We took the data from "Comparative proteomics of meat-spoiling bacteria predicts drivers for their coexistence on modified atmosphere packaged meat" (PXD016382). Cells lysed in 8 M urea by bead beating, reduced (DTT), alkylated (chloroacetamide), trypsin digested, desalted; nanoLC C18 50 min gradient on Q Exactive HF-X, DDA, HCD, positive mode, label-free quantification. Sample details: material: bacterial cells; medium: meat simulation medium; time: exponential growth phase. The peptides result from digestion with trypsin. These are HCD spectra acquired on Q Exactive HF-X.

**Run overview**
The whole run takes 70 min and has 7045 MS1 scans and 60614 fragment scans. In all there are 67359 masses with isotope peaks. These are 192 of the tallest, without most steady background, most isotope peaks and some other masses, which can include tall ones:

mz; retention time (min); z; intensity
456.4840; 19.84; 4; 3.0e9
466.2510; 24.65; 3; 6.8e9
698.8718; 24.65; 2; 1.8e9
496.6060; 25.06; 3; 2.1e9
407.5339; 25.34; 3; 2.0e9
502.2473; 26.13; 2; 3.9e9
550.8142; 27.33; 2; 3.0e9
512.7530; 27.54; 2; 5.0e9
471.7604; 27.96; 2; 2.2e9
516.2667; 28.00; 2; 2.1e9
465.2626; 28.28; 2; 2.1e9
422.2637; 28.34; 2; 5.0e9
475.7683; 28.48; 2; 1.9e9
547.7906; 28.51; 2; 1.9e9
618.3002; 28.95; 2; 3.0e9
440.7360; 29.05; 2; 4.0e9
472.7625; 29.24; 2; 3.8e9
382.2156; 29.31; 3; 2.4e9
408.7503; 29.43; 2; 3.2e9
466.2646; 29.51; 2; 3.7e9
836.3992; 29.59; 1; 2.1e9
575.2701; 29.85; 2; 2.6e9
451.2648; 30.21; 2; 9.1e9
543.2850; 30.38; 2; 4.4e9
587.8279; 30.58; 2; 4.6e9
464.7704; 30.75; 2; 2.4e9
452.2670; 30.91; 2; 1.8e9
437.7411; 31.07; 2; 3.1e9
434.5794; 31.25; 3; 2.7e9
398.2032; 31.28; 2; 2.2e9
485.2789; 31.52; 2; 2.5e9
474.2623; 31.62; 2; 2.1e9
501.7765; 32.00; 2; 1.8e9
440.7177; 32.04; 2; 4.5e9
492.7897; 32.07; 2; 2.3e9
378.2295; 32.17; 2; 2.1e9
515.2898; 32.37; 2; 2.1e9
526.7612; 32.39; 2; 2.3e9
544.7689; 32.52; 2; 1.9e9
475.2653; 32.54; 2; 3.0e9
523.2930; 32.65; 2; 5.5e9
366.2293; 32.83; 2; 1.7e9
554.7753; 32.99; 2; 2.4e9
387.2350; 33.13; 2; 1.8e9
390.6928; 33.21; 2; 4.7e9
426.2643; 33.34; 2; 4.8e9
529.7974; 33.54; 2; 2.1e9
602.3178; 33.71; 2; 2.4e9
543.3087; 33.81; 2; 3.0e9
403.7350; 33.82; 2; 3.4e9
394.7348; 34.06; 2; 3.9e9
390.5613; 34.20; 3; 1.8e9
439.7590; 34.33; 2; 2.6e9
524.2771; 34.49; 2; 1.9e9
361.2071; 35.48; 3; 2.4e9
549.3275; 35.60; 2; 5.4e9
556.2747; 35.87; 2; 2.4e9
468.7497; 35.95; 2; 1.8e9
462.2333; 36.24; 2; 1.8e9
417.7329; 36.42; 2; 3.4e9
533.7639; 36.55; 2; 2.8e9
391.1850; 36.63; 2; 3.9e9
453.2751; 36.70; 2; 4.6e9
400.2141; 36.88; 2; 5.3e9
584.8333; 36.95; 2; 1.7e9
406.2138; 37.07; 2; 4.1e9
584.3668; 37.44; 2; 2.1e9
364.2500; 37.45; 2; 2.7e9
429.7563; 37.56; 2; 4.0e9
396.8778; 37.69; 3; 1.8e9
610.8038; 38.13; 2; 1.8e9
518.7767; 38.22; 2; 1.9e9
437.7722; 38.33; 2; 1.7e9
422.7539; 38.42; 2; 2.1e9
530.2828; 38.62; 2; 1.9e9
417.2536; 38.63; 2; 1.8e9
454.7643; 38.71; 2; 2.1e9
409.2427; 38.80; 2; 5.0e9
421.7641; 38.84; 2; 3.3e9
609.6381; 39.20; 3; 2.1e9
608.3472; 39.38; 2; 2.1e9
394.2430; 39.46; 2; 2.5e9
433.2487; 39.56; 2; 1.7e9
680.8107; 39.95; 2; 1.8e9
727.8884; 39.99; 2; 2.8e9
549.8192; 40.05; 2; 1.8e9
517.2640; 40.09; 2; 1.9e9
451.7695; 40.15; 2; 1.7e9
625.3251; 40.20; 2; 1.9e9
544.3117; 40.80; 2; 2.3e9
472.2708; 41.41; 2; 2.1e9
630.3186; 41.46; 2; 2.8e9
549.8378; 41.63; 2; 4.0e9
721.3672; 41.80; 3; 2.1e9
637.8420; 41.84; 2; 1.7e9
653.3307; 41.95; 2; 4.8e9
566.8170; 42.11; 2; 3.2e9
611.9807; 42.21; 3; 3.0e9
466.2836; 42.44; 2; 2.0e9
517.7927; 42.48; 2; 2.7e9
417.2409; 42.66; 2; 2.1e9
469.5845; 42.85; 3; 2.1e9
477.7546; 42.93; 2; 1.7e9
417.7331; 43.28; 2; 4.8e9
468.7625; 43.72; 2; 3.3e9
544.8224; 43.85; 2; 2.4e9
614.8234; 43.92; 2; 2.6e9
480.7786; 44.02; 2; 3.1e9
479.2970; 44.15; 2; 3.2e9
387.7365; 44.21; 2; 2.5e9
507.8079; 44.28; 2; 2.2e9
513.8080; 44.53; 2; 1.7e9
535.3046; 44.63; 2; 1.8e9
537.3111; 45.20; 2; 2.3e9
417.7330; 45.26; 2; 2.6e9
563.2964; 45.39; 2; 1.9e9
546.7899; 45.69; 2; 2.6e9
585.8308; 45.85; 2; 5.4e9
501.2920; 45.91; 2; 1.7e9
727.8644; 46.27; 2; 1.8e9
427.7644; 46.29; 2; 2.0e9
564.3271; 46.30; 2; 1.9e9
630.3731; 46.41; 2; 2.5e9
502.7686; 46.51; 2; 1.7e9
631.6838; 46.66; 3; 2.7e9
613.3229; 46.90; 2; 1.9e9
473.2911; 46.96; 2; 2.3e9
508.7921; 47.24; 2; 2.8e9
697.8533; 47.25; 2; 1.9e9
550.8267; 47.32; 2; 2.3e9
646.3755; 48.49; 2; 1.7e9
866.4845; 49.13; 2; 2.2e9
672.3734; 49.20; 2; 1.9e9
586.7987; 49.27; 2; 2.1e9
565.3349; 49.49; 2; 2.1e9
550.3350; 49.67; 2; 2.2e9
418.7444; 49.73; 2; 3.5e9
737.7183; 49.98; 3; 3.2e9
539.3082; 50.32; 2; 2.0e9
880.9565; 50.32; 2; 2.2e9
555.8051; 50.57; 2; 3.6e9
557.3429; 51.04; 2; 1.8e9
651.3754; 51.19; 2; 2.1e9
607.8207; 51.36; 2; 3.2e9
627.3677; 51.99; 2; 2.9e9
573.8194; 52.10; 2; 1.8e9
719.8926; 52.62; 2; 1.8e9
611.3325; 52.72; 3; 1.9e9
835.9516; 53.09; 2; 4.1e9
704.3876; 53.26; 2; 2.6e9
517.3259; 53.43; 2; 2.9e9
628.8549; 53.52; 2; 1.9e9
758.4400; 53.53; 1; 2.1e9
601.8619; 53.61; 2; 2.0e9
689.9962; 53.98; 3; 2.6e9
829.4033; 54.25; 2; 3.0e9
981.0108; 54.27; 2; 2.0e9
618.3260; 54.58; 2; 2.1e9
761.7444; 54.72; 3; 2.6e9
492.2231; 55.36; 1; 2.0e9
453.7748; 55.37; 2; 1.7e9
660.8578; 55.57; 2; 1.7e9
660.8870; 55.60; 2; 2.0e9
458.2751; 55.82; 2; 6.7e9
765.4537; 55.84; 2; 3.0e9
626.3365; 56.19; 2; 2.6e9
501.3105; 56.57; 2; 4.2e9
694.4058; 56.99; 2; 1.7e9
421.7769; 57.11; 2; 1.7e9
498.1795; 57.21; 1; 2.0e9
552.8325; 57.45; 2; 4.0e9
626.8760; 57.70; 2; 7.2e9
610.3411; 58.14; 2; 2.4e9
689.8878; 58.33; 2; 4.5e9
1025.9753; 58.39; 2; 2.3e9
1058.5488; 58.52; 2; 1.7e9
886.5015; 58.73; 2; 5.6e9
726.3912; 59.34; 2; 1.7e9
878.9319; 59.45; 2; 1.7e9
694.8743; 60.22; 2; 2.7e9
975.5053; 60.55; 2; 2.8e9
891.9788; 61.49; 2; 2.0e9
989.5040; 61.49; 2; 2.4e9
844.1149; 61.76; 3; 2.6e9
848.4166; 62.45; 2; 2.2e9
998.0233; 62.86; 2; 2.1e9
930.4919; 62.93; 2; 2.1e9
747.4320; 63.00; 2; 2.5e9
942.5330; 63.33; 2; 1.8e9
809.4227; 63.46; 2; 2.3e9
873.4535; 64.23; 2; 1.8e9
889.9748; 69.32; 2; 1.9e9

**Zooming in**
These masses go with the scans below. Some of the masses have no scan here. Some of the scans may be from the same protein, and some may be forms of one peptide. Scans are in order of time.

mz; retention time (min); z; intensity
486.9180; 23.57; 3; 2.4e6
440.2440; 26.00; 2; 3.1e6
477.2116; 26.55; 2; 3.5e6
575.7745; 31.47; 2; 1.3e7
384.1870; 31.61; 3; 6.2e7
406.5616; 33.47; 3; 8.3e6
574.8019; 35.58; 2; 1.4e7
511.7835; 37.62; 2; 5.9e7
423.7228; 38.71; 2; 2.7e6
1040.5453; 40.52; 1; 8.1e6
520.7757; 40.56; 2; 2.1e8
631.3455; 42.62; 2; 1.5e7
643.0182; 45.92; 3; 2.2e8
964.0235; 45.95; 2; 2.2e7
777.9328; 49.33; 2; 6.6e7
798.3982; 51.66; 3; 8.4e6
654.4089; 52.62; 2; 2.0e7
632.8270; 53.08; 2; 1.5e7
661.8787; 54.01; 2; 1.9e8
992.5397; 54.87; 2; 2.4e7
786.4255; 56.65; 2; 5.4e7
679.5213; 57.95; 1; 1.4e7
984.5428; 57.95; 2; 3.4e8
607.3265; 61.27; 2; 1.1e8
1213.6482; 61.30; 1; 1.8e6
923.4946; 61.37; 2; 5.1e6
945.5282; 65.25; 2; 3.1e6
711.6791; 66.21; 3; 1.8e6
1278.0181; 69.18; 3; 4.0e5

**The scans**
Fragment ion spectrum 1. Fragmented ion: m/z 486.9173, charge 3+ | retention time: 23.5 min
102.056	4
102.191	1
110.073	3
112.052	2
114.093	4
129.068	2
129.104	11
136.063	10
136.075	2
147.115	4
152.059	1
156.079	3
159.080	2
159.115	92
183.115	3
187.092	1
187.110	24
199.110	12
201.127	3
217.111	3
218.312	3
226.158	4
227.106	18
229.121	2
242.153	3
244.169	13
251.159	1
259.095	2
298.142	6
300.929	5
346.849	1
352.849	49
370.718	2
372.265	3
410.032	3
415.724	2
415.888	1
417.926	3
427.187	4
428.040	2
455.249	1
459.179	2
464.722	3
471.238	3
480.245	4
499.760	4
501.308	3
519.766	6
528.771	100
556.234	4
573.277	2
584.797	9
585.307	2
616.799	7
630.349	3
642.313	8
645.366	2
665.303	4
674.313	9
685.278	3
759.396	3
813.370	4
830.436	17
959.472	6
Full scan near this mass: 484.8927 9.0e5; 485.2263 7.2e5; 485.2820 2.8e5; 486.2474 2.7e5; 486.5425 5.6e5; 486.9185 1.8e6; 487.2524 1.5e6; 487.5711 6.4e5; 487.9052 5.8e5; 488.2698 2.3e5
Sequence: not identified

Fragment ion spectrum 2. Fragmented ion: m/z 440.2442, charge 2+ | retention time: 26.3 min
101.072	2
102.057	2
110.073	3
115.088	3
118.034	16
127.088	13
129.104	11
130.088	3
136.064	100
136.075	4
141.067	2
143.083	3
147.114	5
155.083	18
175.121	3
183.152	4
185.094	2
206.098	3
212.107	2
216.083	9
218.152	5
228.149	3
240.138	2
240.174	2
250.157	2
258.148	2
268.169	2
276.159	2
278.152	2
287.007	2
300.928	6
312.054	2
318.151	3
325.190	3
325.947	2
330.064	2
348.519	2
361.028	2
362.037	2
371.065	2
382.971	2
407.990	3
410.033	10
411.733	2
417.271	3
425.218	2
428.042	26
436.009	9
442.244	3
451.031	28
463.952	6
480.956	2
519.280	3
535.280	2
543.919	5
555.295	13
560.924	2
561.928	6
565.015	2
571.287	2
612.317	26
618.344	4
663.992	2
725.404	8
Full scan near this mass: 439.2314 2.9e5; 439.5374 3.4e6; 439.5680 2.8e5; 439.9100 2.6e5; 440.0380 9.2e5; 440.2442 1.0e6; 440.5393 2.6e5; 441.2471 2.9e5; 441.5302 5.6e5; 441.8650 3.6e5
Sequence: unidentified

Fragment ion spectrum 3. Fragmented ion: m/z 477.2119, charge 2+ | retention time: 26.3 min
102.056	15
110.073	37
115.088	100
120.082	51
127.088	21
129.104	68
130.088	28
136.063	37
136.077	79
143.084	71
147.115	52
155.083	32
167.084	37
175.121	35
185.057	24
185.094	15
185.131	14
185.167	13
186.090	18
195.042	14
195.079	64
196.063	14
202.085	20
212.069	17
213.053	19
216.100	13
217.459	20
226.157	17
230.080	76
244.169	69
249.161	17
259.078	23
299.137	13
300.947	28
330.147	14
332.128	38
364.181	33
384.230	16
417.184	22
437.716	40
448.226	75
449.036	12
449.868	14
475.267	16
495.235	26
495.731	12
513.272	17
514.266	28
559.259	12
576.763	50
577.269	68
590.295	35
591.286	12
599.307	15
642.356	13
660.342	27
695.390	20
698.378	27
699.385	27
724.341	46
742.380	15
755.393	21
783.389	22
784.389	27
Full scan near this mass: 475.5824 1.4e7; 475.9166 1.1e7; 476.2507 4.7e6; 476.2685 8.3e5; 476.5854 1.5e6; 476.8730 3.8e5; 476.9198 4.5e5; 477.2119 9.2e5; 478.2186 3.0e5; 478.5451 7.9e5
Sequence: DNFEGM[Oxidation]PK
Probability: 0.99
Protein: Cell shape-determining protein MreB (mreB, A0A9Q3XS86)
Fragment annotation: immonium E (102.056) | immonium F (120.082) | y1-H2O (129.104) | y1-NH3 (130.088) | y1 (147.115) | a2 (202.085) | b2-H2O (212.069) | b2-NH3 (213.053) | y4-NH3²⁺ (216.100) | y2-H2O (226.157) | b2 (230.080) | y2 (244.169) | y4-CH4SO (384.230) | y4 (448.226) | y5-CH4SO (513.272) | y5-H2O (559.259) | y5 (577.269) | y6-CH4SO (660.342) | y6 (724.341)

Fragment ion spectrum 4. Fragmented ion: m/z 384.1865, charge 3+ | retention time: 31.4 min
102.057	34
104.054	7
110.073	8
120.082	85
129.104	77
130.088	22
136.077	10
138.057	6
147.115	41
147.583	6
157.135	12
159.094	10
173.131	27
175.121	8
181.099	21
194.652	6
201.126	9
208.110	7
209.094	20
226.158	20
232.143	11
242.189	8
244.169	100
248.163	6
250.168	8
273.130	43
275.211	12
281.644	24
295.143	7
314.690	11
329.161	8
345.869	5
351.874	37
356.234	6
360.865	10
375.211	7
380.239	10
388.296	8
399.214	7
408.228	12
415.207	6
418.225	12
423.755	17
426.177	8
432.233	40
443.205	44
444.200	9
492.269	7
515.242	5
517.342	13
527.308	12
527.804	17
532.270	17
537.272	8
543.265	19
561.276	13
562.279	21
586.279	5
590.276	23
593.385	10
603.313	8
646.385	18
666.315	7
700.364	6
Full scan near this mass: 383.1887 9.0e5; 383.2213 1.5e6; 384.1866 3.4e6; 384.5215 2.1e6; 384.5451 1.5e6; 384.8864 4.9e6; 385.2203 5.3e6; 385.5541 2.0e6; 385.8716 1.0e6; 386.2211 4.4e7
Sequence: GRDNFEGMPK
Probability: 0.99
Protein: Cell shape-determining protein MreB (mreB, A0A9Q3XS86)
Fragment annotation: immonium E (102.057) | immonium M (104.054) | immonium F (120.082) | y1-H2O (129.104) | y1-NH3 (130.088) | y1 (147.115) | y2-H2O (226.158) | y2 (244.169) | b3 (329.161) | y3 (375.211) | y4-NH3 (415.207) | b4-NH3 (426.177) | y4 (432.233) | b4 (443.205) | y5-H2O (543.265) | y5 (561.276) | a5 (562.279) | b5 (590.276)

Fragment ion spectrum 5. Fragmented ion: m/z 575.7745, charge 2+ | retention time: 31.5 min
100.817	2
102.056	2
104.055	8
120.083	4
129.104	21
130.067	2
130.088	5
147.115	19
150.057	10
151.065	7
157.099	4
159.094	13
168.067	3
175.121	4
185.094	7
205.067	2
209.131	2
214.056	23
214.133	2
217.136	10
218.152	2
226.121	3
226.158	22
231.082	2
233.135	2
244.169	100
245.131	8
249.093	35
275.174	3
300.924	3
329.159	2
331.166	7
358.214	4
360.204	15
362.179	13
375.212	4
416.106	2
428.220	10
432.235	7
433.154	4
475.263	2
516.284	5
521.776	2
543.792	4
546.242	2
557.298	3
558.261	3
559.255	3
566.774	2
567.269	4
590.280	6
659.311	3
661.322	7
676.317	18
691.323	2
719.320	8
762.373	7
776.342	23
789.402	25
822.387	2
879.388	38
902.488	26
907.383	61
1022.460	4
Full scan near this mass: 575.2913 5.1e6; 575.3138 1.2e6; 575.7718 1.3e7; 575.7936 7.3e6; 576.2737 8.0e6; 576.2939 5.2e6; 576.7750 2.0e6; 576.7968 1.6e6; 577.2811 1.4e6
The same neutral mass as scan 4, in a different charge state and at about the same time. Shared peaks include scan 4's b3, b5, y1, y2, y3 and y4.
Sequence: GRDNFEGMPK
Probability: 0.99
Protein: Cell shape-determining protein MreB (mreB, A0A9Q3XS86)
Fragment annotation: immonium E (102.056) | immonium M (104.055) | immonium F (120.083) | y1-H2O (129.104) | y1-NH3 (130.088) | y1 (147.115) | b2 (214.133) | y2-H2O (226.158) | y2 (244.169) | b3 (329.159) | y3 (375.212) | y4 (432.235) | precursor-H2O²⁺ (566.774) | precursor-NH3²⁺ (567.269) | b5 (590.280) | y6-NH3 (691.323) | b6 (719.320) | b7 (776.342) | y7 (822.387) | a8 (879.388) | b8 (907.383)

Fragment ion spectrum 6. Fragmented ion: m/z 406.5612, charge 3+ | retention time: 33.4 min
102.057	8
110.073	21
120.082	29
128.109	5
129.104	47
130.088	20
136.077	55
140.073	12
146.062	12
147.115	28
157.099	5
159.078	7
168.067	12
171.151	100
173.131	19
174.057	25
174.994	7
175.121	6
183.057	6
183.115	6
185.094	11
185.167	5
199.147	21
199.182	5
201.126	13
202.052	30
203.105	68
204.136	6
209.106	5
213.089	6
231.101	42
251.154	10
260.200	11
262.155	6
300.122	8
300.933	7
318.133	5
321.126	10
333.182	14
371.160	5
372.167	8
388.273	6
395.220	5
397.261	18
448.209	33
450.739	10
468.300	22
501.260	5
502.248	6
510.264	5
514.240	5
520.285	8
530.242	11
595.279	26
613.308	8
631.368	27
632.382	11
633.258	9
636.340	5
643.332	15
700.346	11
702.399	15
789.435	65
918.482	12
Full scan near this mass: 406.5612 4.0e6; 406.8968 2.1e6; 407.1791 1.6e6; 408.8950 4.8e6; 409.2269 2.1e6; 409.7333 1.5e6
Sequence: VVTESAYAHLK
Probability: 0.99
Protein: Holliday junction branch migration complex subunit RuvB (ruvB, A0ABM9V2D2)
Fragment annotation: immonium E (102.057) | immonium H (110.073) | y1-H2O (129.104) | y1-NH3 (130.088) | immonium Y (136.077) | y1 (147.115) | int SA (159.078) | a2 (171.151) | int VT-CO (173.131) | int VT-H2O (183.115) | b2 (199.147) | int VT (201.126) | int TE-CO (203.105) | int AH (209.106) | int TE-H2O (213.089) | int TE (231.101) | int HL (251.154) | y2 (260.200) | int TES-H2O (300.122) | int TES (318.133) | y7²⁺ (395.220) | y3 (397.261) | y8-H2O²⁺ (450.739) | y4 (468.300) | y9-H2O²⁺ (501.260) | y9²⁺ (510.264) | y5 (631.368) | y6 (702.399) | y7 (789.435) | y8 (918.482)

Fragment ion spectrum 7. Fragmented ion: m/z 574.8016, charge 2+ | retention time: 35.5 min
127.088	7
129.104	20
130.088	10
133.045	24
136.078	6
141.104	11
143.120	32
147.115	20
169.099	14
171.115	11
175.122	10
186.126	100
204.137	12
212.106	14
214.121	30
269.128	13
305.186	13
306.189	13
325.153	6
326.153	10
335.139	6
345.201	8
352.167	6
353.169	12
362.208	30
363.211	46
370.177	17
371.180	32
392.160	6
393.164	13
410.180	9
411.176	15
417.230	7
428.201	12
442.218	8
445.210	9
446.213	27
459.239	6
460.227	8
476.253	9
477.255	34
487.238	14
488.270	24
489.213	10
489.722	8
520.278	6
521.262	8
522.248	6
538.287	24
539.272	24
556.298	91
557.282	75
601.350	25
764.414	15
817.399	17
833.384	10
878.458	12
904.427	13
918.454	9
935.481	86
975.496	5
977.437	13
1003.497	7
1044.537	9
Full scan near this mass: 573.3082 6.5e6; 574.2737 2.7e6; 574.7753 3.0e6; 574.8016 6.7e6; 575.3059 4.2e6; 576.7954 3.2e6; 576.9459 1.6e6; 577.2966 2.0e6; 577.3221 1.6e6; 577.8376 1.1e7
Sequence: NVGNYLAQNR
Probability: 0.99
Protein: SsrA-binding protein (smpB, A0A9Q3XTD3)
Fragment annotation: immonium Y (136.078) | y1 (175.122) | a2 (186.126) | b2 (214.121) | int GNY (335.139) | y3 (417.230) | int YLAQ (476.253) | y5 (601.350) | y6 (764.414) | y7 (878.458) | y8-NH3 (918.454) | y8 (935.481)

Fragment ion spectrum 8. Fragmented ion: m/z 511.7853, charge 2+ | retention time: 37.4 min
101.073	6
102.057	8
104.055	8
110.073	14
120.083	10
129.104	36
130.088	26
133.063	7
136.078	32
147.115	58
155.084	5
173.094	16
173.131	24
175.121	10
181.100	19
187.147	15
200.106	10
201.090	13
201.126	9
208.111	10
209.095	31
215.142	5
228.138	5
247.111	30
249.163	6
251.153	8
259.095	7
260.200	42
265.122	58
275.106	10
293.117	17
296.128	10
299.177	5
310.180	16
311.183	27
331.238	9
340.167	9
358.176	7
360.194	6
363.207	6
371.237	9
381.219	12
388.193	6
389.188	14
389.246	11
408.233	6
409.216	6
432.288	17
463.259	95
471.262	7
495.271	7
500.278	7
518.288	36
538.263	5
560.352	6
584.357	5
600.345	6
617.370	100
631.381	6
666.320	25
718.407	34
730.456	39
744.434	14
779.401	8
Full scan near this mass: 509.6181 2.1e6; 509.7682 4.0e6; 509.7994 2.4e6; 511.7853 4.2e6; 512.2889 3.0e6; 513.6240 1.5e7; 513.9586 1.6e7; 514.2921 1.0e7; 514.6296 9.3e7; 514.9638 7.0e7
Sequence: EYIGQTALK
Probability: 0.95
Protein: Holliday junction branch migration complex subunit RuvB (ruvB, A0ABM9V2D2)
Fragment annotation: immonium Q (101.073) | a1 (102.057) | y1-H2O (129.104) | y1-NH3 (130.088) | immonium Y (136.078) | y1 (147.115) | y2 (260.200) | a2 (265.122) | b2-H2O (275.106) | b2 (293.117) | int IGQ (299.177) | y3 (331.238) | int GQTA (358.176) | b3-H2O (388.193) | y4 (432.288) | y5 (560.352) | y6-NH3 (600.345) | y6 (617.370) | y7 (730.456)

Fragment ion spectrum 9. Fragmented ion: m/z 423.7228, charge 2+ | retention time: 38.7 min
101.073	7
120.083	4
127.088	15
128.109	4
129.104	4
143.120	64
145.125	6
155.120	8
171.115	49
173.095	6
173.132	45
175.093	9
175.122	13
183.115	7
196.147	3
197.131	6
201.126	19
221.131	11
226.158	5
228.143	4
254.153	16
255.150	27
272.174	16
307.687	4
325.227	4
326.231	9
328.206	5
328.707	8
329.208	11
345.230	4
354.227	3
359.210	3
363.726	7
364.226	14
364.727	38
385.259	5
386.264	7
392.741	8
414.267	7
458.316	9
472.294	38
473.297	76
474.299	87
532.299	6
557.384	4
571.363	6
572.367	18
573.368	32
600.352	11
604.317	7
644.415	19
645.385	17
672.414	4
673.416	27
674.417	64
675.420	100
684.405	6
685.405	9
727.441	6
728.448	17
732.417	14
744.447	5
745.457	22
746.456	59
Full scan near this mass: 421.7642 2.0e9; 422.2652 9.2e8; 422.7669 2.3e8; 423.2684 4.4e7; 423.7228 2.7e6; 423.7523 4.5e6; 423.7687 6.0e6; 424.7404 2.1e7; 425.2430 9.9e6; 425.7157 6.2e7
Sequence: no confident match

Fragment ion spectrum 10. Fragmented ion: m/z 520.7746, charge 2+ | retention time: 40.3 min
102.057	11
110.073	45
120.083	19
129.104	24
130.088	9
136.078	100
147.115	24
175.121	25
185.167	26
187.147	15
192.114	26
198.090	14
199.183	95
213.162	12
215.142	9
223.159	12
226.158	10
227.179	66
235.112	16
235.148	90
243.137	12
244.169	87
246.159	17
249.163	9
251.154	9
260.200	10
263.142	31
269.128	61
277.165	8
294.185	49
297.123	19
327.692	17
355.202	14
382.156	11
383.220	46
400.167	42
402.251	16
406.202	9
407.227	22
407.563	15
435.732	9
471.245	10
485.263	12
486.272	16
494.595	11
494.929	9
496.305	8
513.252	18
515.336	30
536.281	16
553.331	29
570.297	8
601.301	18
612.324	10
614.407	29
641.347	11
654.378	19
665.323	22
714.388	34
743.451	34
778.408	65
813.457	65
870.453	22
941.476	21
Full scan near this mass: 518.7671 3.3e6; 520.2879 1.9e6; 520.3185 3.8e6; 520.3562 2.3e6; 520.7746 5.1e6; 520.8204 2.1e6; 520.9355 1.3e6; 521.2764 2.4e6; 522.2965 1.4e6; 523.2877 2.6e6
Sequence: VYLEYEPK
Probability: 0.99
Protein: Cell shape-determining protein MreB (mreB, A0A9Q3XS86)
Fragment annotation: immonium E (102.057) | y1-H2O (129.104) | y1-NH3 (130.088) | immonium Y (136.078) | y1 (147.115) | y2-H2O (226.158) | a2 (235.148) | y2 (244.169) | b2 (263.142) | y3-H2O (355.202) | int YLE (406.202) | y7²⁺ (471.245) | y4 (536.281) | y5 (665.323) | y6 (778.408) | y7 (941.476)

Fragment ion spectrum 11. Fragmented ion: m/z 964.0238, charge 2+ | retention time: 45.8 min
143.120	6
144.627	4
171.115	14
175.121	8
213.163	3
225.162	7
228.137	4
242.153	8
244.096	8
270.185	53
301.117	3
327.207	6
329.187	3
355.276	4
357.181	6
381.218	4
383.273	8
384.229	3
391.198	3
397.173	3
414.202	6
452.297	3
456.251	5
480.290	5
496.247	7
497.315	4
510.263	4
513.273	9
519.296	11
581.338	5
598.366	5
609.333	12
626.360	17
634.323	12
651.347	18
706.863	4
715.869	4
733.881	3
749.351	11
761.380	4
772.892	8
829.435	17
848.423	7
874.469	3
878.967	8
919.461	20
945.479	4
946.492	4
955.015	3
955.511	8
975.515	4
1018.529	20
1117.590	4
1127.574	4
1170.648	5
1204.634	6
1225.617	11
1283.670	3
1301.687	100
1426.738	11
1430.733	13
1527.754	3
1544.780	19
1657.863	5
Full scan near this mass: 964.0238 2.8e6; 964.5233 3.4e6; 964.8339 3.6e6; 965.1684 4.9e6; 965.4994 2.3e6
Sequence: GIVLNEPSVVAVDDKTDR
Probability: 0.99
Protein: Cell shape-determining protein MreB (mreB, A0A9Q3XS86)
Fragment annotation: a2 (143.120) | b2 (171.115) | y1 (175.121) | int IV (213.163) | int LN (228.137) | int NE (244.096) | b3 (270.185) | int VLN (327.207) | a4 (355.276) | int LNE (357.181) | b4 (383.273) | y3 (391.198) | int VLNE (456.251) | b5-NH3 (480.290) | b5 (497.315) | y4 (519.296) | a6 (598.366) | b6-NH3 (609.333) | b6 (626.360) | y5 (634.323) | y12²⁺ (651.347) | y13-H2O²⁺ (706.863) | y13²⁺ (715.869) | y6 (749.351) | y14²⁺ (772.892) | y15²⁺ (829.435) | y7 (848.423) | y16²⁺ (878.967) | y8 (919.461) | precursor-H2O²⁺ (955.015) | precursor-NH3²⁺ (955.511) | y9 (1018.529) | y10 (1117.590) | y11 (1204.634) | y12-H2O (1283.670) | y12 (1301.687) | y13 (1430.733) | y14-NH3 (1527.754) | y14 (1544.780) | y15 (1657.863)

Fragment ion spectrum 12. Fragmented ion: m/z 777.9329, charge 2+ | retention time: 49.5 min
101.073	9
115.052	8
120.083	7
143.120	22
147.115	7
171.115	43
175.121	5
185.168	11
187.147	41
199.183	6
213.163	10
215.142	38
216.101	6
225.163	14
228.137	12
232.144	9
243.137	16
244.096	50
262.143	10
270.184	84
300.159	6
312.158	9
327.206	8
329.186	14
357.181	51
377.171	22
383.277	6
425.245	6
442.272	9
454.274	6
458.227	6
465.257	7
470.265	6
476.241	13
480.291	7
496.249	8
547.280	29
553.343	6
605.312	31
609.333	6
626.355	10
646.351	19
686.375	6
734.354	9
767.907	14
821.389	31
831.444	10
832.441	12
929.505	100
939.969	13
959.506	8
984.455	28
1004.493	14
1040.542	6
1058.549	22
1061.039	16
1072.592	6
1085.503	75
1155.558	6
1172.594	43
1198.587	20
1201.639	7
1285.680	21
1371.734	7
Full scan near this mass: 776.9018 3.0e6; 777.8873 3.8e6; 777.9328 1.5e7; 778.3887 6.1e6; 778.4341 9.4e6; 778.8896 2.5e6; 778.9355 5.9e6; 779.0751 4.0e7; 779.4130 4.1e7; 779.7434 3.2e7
Relative to scan 11, this peptide measures about 372.18 Da lighter. Shared peaks include scan 11's b2, b3 and b6. Shifted by that mass: that scan's y4 to 147.115 (y1 here), y5 to 262.143 (y2 here), y6 to 377.171 (y3 here), y7 to 476.241 (y4 here), y8 to 547.280 (y5 here).
Sequence: GIVLNEPSVVAVDDK
Probability: 0.99
Protein: Cell shape-determining protein MreB (mreB, A0A9Q3XS86)
Fragment annotation: a2 (143.120) | y1 (147.115) | b2 (171.115) | int IV-CO (185.168) | int IV (213.163) | int NE-CO (216.101) | int LN (228.137) | int NE (244.096) | y2 (262.143) | b3 (270.184) | int VLN (327.206) | int LNE (357.181) | y3 (377.171) | int PSVVA (454.274) | y4-H2O (458.227) | y9²⁺ (465.257) | y4 (476.241) | b5-NH3 (480.291) | y5 (547.280) | int PSVVAV (553.343) | b6-NH3 (609.333) | b6 (626.355) | y6 (646.351) | y9 (929.505) | y10-H2O (1040.542) | y10 (1058.549) | y11-NH3 (1155.558) | y11 (1172.594) | y12 (1285.680)

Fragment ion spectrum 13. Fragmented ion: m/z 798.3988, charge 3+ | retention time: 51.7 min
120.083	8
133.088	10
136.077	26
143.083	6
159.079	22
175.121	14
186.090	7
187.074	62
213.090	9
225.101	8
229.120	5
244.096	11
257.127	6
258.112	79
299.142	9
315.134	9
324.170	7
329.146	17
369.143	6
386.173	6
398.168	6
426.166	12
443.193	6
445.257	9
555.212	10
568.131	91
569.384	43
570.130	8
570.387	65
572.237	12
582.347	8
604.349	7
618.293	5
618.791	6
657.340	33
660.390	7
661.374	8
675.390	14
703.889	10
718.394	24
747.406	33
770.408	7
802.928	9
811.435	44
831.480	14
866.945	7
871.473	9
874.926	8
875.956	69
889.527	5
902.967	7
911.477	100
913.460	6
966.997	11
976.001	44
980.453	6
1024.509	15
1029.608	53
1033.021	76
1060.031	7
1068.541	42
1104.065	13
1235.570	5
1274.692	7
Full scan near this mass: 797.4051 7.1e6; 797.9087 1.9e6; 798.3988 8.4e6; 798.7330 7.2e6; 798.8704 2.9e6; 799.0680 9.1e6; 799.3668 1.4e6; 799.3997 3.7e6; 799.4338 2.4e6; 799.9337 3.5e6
Sequence: DAAANEAEQSNEFSLRPQFLR
Probability: 0.99
Protein: Holliday junction branch migration complex subunit RuvB (ruvB, A0ABM9V2D2)
Fragment annotation: immonium F (120.083) | int AA (143.083) | a2 (159.079) | y1 (175.121) | int AN (186.090) | b2 (187.074) | int NE (244.096) | int AAN (257.127) | b3 (258.112) | int ANE (315.134) | b4 (329.146) | int AANE (386.173) | b5-NH3 (426.166) | b5 (443.193) | b6-NH3 (555.212) | b6 (572.237) | y9²⁺ (582.347) | y5 (660.390) | y11²⁺ (703.889) | y12²⁺ (747.406) | y13-NH3²⁺ (802.928) | y13²⁺ (811.435) | y14-H2O²⁺ (866.945) | y14²⁺ (875.956) | y15-NH3²⁺ (902.967) | y15²⁺ (911.477) | y16-H2O²⁺ (966.997) | y16²⁺ (976.001) | y17-NH3²⁺ (1024.509) | y17²⁺ (1033.021) | y18-NH3²⁺ (1060.031) | y18²⁺ (1068.541) | y19²⁺ (1104.065)

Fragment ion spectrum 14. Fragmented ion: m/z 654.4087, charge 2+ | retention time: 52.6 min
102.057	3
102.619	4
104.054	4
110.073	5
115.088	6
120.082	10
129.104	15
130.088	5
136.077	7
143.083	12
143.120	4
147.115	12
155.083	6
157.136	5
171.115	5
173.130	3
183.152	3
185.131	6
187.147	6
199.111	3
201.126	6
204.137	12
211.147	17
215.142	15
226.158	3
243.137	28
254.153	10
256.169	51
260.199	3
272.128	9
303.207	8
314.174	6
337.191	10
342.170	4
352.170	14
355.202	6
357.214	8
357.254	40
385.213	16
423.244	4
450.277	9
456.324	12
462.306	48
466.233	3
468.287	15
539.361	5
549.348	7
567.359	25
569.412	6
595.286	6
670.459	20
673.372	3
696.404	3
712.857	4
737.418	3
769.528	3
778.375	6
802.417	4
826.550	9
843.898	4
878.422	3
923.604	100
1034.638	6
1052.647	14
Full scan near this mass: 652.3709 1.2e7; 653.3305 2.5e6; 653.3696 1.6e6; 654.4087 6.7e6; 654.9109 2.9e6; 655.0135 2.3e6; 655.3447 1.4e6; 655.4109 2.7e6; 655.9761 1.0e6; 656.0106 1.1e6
Sequence: AAIEPGVTIVPLK
Probability: 0.99
Protein: SsrA-binding protein (smpB, A0A9Q3XTD3)
Fragment annotation: immonium E (102.057) | a2 (115.088) | y1-H2O (129.104) | y1-NH3 (130.088) | b2 (143.083) | y1 (147.115) | int PG (155.083) | int AI-CO (157.136) | int VT-CO (173.130) | int PL-CO (183.152) | int AI (185.131) | int TI-CO (187.147) | int VT (201.126) | int PL (211.147) | int TI (215.142) | int IE (243.137) | int PGV (254.153) | b3 (256.169) | y2 (260.199) | int AIE (314.174) | int PGVT (355.202) | y3 (357.254) | b4 (385.213) | y4 (456.324) | y9²⁺ (462.306) | int PGVTI (468.287) | int PGVTIV (567.359) | y5 (569.412) | y6 (670.459) | y7 (769.528) | y8 (826.550) | y9 (923.604) | y10-H2O (1034.638) | y10 (1052.647)

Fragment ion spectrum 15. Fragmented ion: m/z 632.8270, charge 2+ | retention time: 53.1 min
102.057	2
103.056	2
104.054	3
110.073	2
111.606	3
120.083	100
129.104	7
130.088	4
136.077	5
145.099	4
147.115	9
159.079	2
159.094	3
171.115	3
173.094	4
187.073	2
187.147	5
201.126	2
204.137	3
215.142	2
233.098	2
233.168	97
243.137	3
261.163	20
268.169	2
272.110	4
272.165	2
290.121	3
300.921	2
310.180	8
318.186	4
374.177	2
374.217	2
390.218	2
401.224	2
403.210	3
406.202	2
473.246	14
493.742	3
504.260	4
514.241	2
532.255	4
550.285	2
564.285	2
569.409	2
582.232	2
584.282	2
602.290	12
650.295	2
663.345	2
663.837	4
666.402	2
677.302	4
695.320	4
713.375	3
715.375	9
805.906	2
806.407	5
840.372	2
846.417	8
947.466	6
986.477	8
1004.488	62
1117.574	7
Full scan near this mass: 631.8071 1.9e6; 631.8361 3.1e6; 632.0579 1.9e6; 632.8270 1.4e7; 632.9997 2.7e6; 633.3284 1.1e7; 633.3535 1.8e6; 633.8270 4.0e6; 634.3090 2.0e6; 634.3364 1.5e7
Sequence: FLGTMIEYYK
Probability: 0.99
Protein: Holliday junction branch migration complex subunit RuvB (ruvB, A0ABM9V2D2)
Fragment annotation: immonium E (102.057) | immonium M (104.054) | immonium F (120.083) | y1-H2O (129.104) | y1-NH3 (130.088) | immonium Y (136.077) | y1 (147.115) | int GT (159.079) | int LG (171.115) | int IE-CO (215.142) | int TM (233.098) | a2 (233.168) | int IE (243.137) | b2 (261.163) | int GTM-H2O (272.110) | int LGT (272.165) | int GTM (290.121) | y2 (310.180) | b3 (318.186) | int MIE (374.177) | b4-H2O (401.224) | int IEY (406.202) | y3 (473.246) | y8-H2O²⁺ (493.742) | y9-H2O²⁺ (550.285) | y4-H2O (584.282) | y4 (602.290) | y5 (715.375) | y6 (846.417) | y7 (947.466) | y8-H2O (986.477) | y8 (1004.488) | y9 (1117.574)

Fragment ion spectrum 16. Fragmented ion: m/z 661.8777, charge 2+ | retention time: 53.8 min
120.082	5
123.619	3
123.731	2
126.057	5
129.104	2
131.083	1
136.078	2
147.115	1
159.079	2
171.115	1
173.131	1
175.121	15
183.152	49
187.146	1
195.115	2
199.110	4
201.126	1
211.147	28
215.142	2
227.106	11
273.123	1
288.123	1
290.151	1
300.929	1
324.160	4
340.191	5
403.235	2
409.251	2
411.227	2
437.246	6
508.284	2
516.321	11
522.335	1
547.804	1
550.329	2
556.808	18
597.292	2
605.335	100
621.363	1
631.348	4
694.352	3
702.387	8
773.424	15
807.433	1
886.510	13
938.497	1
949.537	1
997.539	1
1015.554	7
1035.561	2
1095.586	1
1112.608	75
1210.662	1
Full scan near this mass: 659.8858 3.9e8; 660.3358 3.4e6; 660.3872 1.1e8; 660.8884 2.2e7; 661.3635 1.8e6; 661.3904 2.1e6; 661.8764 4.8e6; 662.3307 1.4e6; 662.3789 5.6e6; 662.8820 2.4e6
Sequence: LPPELAADIIDR
Probability: 0.99
Protein: Cell shape-determining protein MreB (mreB, A0A9Q3XS86)
Fragment annotation: y1 (175.121) | a2 (183.152) | int PP (195.115) | int PE-CO (199.110) | b2 (211.147) | int PE (227.106) | y2-NH3 (273.123) | y2 (290.151) | int PPE (324.160) | int PEL (340.191) | y3 (403.235) | a4 (409.251) | int PELA (411.227) | b4 (437.246) | y9²⁺ (508.284) | y4 (516.321) | a5 (522.335) | y10-H2O²⁺ (547.804) | b5 (550.329) | y10²⁺ (556.808) | int PELAAD (597.292) | y11²⁺ (605.335) | b6 (621.363) | y5 (631.348) | y6 (702.387) | y7 (773.424) | b8 (807.433) | y8 (886.510) | y9-H2O (997.539) | y9 (1015.554) | y10-NH3 (1095.586) | y10 (1112.608)

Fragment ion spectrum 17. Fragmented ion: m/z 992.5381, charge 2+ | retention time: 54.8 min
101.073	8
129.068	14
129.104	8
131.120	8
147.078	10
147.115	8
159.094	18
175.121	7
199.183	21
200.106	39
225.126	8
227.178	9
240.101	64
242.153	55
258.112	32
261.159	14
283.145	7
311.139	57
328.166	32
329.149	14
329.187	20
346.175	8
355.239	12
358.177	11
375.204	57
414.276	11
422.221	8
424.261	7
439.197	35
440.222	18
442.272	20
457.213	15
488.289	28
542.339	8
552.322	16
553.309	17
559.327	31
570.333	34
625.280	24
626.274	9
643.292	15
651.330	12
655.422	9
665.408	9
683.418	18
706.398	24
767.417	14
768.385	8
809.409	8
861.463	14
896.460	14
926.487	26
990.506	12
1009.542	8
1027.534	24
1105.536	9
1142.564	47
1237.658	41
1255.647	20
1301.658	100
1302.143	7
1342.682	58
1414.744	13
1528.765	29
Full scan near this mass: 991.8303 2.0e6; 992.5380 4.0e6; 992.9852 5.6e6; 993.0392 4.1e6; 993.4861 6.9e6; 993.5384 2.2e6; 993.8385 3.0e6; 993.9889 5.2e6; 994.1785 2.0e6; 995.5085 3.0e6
Sequence: IQIGSALPVDEPLTM[Oxidation]EVR
Probability: 0.85
Protein: Cell shape-determining protein MreB (mreB, A0A9Q3XS86)
Fragment annotation: immonium Q (101.073) | y1 (175.121) | b2-NH3 (225.126) | b2 (242.153) | int IGSA (329.187) | b3 (355.239) | a6 (542.339) | b6-H2O (552.322) | b6-NH3 (553.309) | b6 (570.333) | y11²⁺ (651.330) | a7 (655.422) | b7-H2O (665.408) | b7 (683.418) | y7 (861.463) | y8 (990.506) | y9 (1105.536) | y11-CH4SO (1237.658) | y11 (1301.658) | y12 (1414.744)
Likely also present: EQAQWSIDTGYFAINNK/2 at m/z 992.99, with y1 (147.115) | b2 (258.112) | y2 (261.159) | b3 (329.149) | y3 (375.204) | b4 (457.213) | y4 (488.289) | y5 (559.327) | b5 (643.292) | y6 (706.398) | y8 (926.487) | y9 (1027.534) | y10 (1142.564) | y11 (1255.647) | y12 (1342.682) | y13 (1528.765)

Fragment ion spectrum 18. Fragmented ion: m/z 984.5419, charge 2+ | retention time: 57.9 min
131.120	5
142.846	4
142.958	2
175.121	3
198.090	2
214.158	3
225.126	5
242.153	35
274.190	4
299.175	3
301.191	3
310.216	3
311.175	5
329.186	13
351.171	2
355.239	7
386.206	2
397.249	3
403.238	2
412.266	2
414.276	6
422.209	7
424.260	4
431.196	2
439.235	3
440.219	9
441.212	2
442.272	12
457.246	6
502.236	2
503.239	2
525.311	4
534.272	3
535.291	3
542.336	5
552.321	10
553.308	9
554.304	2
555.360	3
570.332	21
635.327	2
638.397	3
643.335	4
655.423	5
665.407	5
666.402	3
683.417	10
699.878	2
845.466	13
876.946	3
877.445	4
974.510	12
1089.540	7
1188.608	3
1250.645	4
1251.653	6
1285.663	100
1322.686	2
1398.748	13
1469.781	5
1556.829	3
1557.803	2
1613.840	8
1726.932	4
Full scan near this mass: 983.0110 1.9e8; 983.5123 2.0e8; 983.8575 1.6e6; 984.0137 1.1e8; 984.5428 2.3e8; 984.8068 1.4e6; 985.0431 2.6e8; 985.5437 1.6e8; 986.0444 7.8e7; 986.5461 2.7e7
Relative to scan 17, this peptide measures about 15.99 Da lighter. Recurring here: scan 17's b2, b3, b6, b7 and y1. Shifted by that mass, divided by the ion's charge: scan 17's y7 to 845.466, y8 to 974.510, y9 to 1089.540, y11 to 1285.663, y11²⁺ to 643.335.
Sequence: IQIGSALPVDEPLTMEVR
Probability: 0.99
Protein: Cell shape-determining protein MreB (mreB, A0A9Q3XS86)
Fragment annotation: y1 (175.121) | a2 (214.158) | b2-NH3 (225.126) | b2 (242.153) | y2 (274.190) | int QIG (299.175) | int LPV (310.216) | int IGSA (329.186) | b3 (355.239) | y3-NH3 (386.206) | y3 (403.238) | y4 (534.272) | a6 (542.336) | b6-H2O (552.321) | b6-NH3 (553.308) | b6 (570.332) | y5 (635.327) | y11²⁺ (643.335) | a7 (655.423) | b7-H2O (665.407) | b7 (683.417) | y12²⁺ (699.878) | y7 (845.466) | y8 (974.510) | y9 (1089.540) | y10 (1188.608) | y11 (1285.663) | y12 (1398.748) | y13 (1469.781) | y14 (1556.829) | y15 (1613.840) | y16 (1726.932)

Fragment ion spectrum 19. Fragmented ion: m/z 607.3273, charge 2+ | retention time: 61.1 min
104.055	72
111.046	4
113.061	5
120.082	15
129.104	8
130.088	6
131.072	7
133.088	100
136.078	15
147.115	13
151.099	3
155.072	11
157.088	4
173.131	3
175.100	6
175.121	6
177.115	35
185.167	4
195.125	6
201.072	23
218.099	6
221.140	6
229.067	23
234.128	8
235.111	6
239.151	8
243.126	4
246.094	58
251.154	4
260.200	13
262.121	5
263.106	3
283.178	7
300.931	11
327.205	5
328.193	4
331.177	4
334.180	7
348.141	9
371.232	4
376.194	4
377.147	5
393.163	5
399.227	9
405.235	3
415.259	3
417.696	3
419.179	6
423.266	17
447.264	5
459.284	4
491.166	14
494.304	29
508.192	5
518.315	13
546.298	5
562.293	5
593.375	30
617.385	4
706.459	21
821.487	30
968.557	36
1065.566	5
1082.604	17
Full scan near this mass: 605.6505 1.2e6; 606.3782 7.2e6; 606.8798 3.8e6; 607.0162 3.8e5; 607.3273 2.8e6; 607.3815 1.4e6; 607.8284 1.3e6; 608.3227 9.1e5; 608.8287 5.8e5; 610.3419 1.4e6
Sequence: MNFDIVAYLK
Probability: 0.99
Protein: Cell shape-determining protein MreB (mreB, A0A9Q3XS86)
Fragment annotation: immonium M (104.055) | immonium F (120.082) | y1-H2O (129.104) | y1-NH3 (130.088) | immonium Y (136.078) | y1 (147.115) | a2 (218.099) | b2-NH3 (229.067) | int NF-CO (234.128) | int AY (235.111) | b2 (246.094) | y2 (260.200) | int NF (262.121) | int FD (263.106) | int DIV (328.193) | int VAY (334.180) | int FDI (376.194) | b3 (393.163) | int DIVA (399.227) | y3 (423.266) | int IVAY (447.264) | b4-NH3 (491.166) | y4 (494.304) | b4 (508.192) | y5 (593.375) | y6 (706.459) | y7 (821.487) | y8 (968.557) | y9-NH3 (1065.566) | y9 (1082.604)

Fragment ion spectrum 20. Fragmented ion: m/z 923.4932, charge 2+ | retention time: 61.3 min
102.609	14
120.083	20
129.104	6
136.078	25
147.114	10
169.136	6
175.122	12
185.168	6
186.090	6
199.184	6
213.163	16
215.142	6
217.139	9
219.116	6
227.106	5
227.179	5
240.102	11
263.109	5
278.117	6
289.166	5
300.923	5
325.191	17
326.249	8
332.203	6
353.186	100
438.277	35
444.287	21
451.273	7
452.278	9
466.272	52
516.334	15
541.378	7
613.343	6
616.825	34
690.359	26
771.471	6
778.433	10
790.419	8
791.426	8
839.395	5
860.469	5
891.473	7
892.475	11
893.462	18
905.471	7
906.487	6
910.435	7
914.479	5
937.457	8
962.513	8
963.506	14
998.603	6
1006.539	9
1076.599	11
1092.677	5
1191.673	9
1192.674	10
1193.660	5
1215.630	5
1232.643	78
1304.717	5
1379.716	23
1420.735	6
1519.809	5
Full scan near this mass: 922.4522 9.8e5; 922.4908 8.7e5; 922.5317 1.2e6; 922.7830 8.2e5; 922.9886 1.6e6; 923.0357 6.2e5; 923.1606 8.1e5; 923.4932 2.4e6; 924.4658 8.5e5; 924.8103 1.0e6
Sequence: none found

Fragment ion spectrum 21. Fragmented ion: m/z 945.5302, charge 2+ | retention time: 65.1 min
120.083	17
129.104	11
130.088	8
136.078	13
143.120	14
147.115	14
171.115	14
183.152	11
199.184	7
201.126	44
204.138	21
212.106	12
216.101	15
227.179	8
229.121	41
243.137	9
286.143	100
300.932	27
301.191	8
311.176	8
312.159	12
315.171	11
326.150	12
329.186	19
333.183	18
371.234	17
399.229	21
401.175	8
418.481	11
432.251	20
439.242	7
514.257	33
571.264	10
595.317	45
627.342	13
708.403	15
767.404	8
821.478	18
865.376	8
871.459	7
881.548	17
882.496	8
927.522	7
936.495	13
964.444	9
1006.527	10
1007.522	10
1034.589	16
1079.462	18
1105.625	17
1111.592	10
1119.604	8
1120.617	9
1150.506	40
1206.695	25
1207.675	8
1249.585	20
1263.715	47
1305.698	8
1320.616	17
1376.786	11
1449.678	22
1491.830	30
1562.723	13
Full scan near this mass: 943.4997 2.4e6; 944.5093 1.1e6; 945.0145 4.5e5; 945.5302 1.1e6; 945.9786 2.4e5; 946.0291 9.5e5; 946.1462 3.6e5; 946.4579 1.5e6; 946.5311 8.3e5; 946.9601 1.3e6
Sequence: DIGIDLGTANVLIYVEGK
Probability: 0.99
Protein: Cell shape-determining protein MreB (mreB, A0A9Q3XS86)
Fragment annotation: y1-H2O (129.104) | y1-NH3 (130.088) | immonium Y (136.078) | int IG-CO (143.120) | y1 (147.115) | int IG (171.115) | int LI-CO (199.184) | a2 (201.126) | y2 (204.138) | int LI (227.179) | b2 (229.121) | b3 (286.143) | y3-H2O (315.171) | y3 (333.183) | a4 (371.234) | b4 (399.229) | y4 (432.251) | b5 (514.257) | y5 (595.317) | b6 (627.342) | y6 (708.403) | b8-H2O (767.404) | y7 (821.478) | y9 (1034.589) | y10 (1105.625) | y11 (1206.695) | y12 (1263.715) | y13 (1376.786) | y14 (1491.830)
Likely also present: NTLIEAVADVDDDLMEK/2 at m/z 945.97, with b2 (216.101) | b3 (329.186) | y7 (865.376) | y8 (964.444) | y10 (1150.506) | y11 (1249.585) | y12 (1320.616)

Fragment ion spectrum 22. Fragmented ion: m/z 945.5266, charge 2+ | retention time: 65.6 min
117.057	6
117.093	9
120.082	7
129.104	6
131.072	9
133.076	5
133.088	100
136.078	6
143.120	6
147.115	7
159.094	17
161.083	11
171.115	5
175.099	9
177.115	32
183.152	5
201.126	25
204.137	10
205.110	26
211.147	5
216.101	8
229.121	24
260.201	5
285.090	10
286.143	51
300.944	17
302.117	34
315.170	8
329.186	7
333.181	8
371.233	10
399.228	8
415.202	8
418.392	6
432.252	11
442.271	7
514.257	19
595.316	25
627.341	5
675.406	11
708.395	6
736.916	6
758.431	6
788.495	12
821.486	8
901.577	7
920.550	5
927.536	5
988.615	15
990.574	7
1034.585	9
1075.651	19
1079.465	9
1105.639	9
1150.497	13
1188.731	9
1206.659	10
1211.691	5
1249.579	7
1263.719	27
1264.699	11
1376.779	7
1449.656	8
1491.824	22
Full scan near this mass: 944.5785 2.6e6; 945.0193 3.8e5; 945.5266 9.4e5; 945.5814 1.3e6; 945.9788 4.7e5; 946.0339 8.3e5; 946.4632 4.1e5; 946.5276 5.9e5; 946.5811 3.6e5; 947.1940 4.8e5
Same precursor as scan 21 and at about the same time. Recurring here: that scan's y3, y4, y5, y6, y7, y10, y12 and y14.
Sequence: DIGIDLGTANVLIYVEGK
Probability: 0.99
Protein: Cell shape-determining protein MreB (mreB, A0A9Q3XS86)
Fragment annotation: y1-H2O (129.104) | immonium Y (136.078) | y1 (147.115) | a2 (201.126) | y2 (204.137) | b2 (229.121) | b3 (286.143) | y3-H2O (315.170) | y3 (333.181) | a4 (371.233) | b4 (399.228) | y4 (432.252) | b5 (514.257) | y5 (595.316) | b6 (627.341) | y6 (708.395) | y7 (821.486) | y8 (920.550) | y10 (1105.639) | y12 (1263.719) | y14 (1491.824)
Likely also present: NTLIEAVADVDDDLMEK/2 at m/z 945.97, with b2 (216.101) | b3 (329.186) | b4 (442.271) | y9 (1079.465) | y11 (1249.579) | y13 (1449.656)

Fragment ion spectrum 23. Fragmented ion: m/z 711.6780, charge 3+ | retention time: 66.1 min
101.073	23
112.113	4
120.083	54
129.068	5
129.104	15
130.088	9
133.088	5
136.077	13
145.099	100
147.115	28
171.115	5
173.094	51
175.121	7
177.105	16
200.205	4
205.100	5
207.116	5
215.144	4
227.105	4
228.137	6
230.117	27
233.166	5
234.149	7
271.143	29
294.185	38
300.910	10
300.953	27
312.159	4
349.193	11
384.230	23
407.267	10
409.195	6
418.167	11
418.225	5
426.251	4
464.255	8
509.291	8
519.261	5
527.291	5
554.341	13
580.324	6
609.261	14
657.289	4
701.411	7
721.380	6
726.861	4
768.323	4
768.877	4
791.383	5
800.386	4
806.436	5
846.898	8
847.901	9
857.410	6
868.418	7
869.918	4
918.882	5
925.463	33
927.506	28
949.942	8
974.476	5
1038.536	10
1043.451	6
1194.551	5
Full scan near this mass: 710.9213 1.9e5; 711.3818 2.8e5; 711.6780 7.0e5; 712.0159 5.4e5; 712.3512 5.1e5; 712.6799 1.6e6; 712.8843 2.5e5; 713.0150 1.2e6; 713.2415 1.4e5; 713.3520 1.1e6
Sequence: unknown

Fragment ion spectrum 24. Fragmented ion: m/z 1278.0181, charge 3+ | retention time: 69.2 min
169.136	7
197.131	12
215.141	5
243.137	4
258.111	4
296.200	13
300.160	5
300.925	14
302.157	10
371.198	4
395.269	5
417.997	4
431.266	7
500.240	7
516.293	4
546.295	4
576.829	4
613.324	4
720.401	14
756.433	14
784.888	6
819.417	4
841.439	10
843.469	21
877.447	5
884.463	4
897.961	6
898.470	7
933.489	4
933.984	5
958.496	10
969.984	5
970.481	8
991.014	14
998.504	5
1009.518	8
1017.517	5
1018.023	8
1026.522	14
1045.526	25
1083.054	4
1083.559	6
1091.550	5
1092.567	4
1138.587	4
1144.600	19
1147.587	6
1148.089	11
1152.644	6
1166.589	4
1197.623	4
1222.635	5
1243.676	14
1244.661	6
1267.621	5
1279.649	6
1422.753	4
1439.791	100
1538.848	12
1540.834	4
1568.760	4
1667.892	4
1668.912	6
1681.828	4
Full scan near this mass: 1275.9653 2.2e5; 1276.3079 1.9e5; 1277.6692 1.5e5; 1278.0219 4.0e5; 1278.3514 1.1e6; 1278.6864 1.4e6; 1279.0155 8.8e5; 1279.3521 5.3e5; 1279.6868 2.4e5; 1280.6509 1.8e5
Sequence: GIMLTGGGALLHGM[Oxidation]DQLLADALEVPVVVSDSPLDNVAK
Probability: 0.98
Protein: Cell shape-determining protein MreB (mreB, A0A9Q3XS86)
Fragment annotation: int VP-CO (169.136) | int VP (197.131) | int LT (215.141) | int LE (243.137) | int ADA (258.111) | int VPV (296.200) | int LAD (300.160) | b3 (302.157) | int LADA (371.198) | int VPVV (395.269) | y4 (431.266) | b5 (516.293) | y5 (546.295) | y12-H2O²⁺ (613.324) | y14²⁺ (720.401) | y7 (756.433) | b16²⁺ (784.888) | b17²⁺ (841.439) | y8 (843.469) | b18²⁺ (897.961) | b18²⁺ 13C (898.470) | b19²⁺ (933.489) | b19²⁺ 13C (933.984) | y9 (958.496) | b20²⁺ (991.014) | b21-H2O²⁺ (1017.517) | b21-NH3²⁺ (1018.023) | b21²⁺ (1026.522) | y10 (1045.526) | b22²⁺ (1083.054) | b22²⁺ 13C (1083.559) | b23-H2O²⁺ (1138.587) | y11 (1144.600) | b23²⁺ (1147.587) | b23²⁺ 13C (1148.089) | y12 (1243.676) | y14-NH3 (1422.753) | y14 (1439.791) | y15 (1538.848) | b16 (1568.760) | y16 (1667.892) | b17 (1681.828)

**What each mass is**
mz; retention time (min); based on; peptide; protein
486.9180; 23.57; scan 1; not assigned; -
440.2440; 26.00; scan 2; not assigned; -
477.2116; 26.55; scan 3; DNFEGM[Oxidation]PK; mreB
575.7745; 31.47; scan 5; GRDNFEGMPK; mreB
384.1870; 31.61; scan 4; GRDNFEGMPK; mreB
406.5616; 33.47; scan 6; VVTESAYAHLK; ruvB
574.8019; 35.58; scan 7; NVGNYLAQNR; smpB
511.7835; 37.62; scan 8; EYIGQTALK; ruvB
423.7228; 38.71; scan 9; not assigned; -
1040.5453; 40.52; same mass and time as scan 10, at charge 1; VYLEYEPK; mreB
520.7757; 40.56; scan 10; VYLEYEPK; mreB
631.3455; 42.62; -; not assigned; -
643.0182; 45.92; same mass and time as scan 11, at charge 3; GIVLNEPSVVAVDDKTDR; mreB
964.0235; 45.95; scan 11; GIVLNEPSVVAVDDKTDR; mreB
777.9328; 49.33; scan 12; GIVLNEPSVVAVDDK; mreB
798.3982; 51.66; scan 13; DAAANEAEQSNEFSLRPQFLR; ruvB
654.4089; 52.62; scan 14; AAIEPGVTIVPLK; smpB
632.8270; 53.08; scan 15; FLGTMIEYYK; ruvB
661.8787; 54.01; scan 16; LPPELAADIIDR; mreB
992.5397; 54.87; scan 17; IQIGSALPVDEPLTM[Oxidation]EVR; mreB
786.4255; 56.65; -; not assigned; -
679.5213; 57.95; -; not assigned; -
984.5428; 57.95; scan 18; IQIGSALPVDEPLTMEVR; mreB
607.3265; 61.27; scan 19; MNFDIVAYLK; mreB
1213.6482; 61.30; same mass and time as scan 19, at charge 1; MNFDIVAYLK; mreB
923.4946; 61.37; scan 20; not assigned; -
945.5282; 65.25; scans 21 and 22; DIGIDLGTANVLIYVEGK; mreB
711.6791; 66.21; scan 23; not assigned; -
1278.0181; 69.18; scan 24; GIMLTGGGALLHGM[Oxidation]DQLLADALEVPVVVSDSPLDNVAK; mreB

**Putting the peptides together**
- Scans 3, 4, 5, 10, 11, 12, 16, 17, 18, 19, 21, 22 and 24: 10 peptides of Cell shape-determining protein MreB (mreB, A0A9Q3XS86). These scans cover residues 4-39, 125-132, 181-190, 207-234 and 265-314 of its 330 residues.
- Scans 6, 8, 13 and 15: 4 peptides of Holliday junction branch migration complex subunit RuvB (ruvB, A0ABM9V2D2). These scans cover residues 25-54, 284-293 and 335-345 of its 352 residues.
- Scans 7 and 14: 2 peptides of SsrA-binding protein (smpB, A0A9Q3XTD3). These scans cover residues 7-16 and 100-112 of its 154 residues.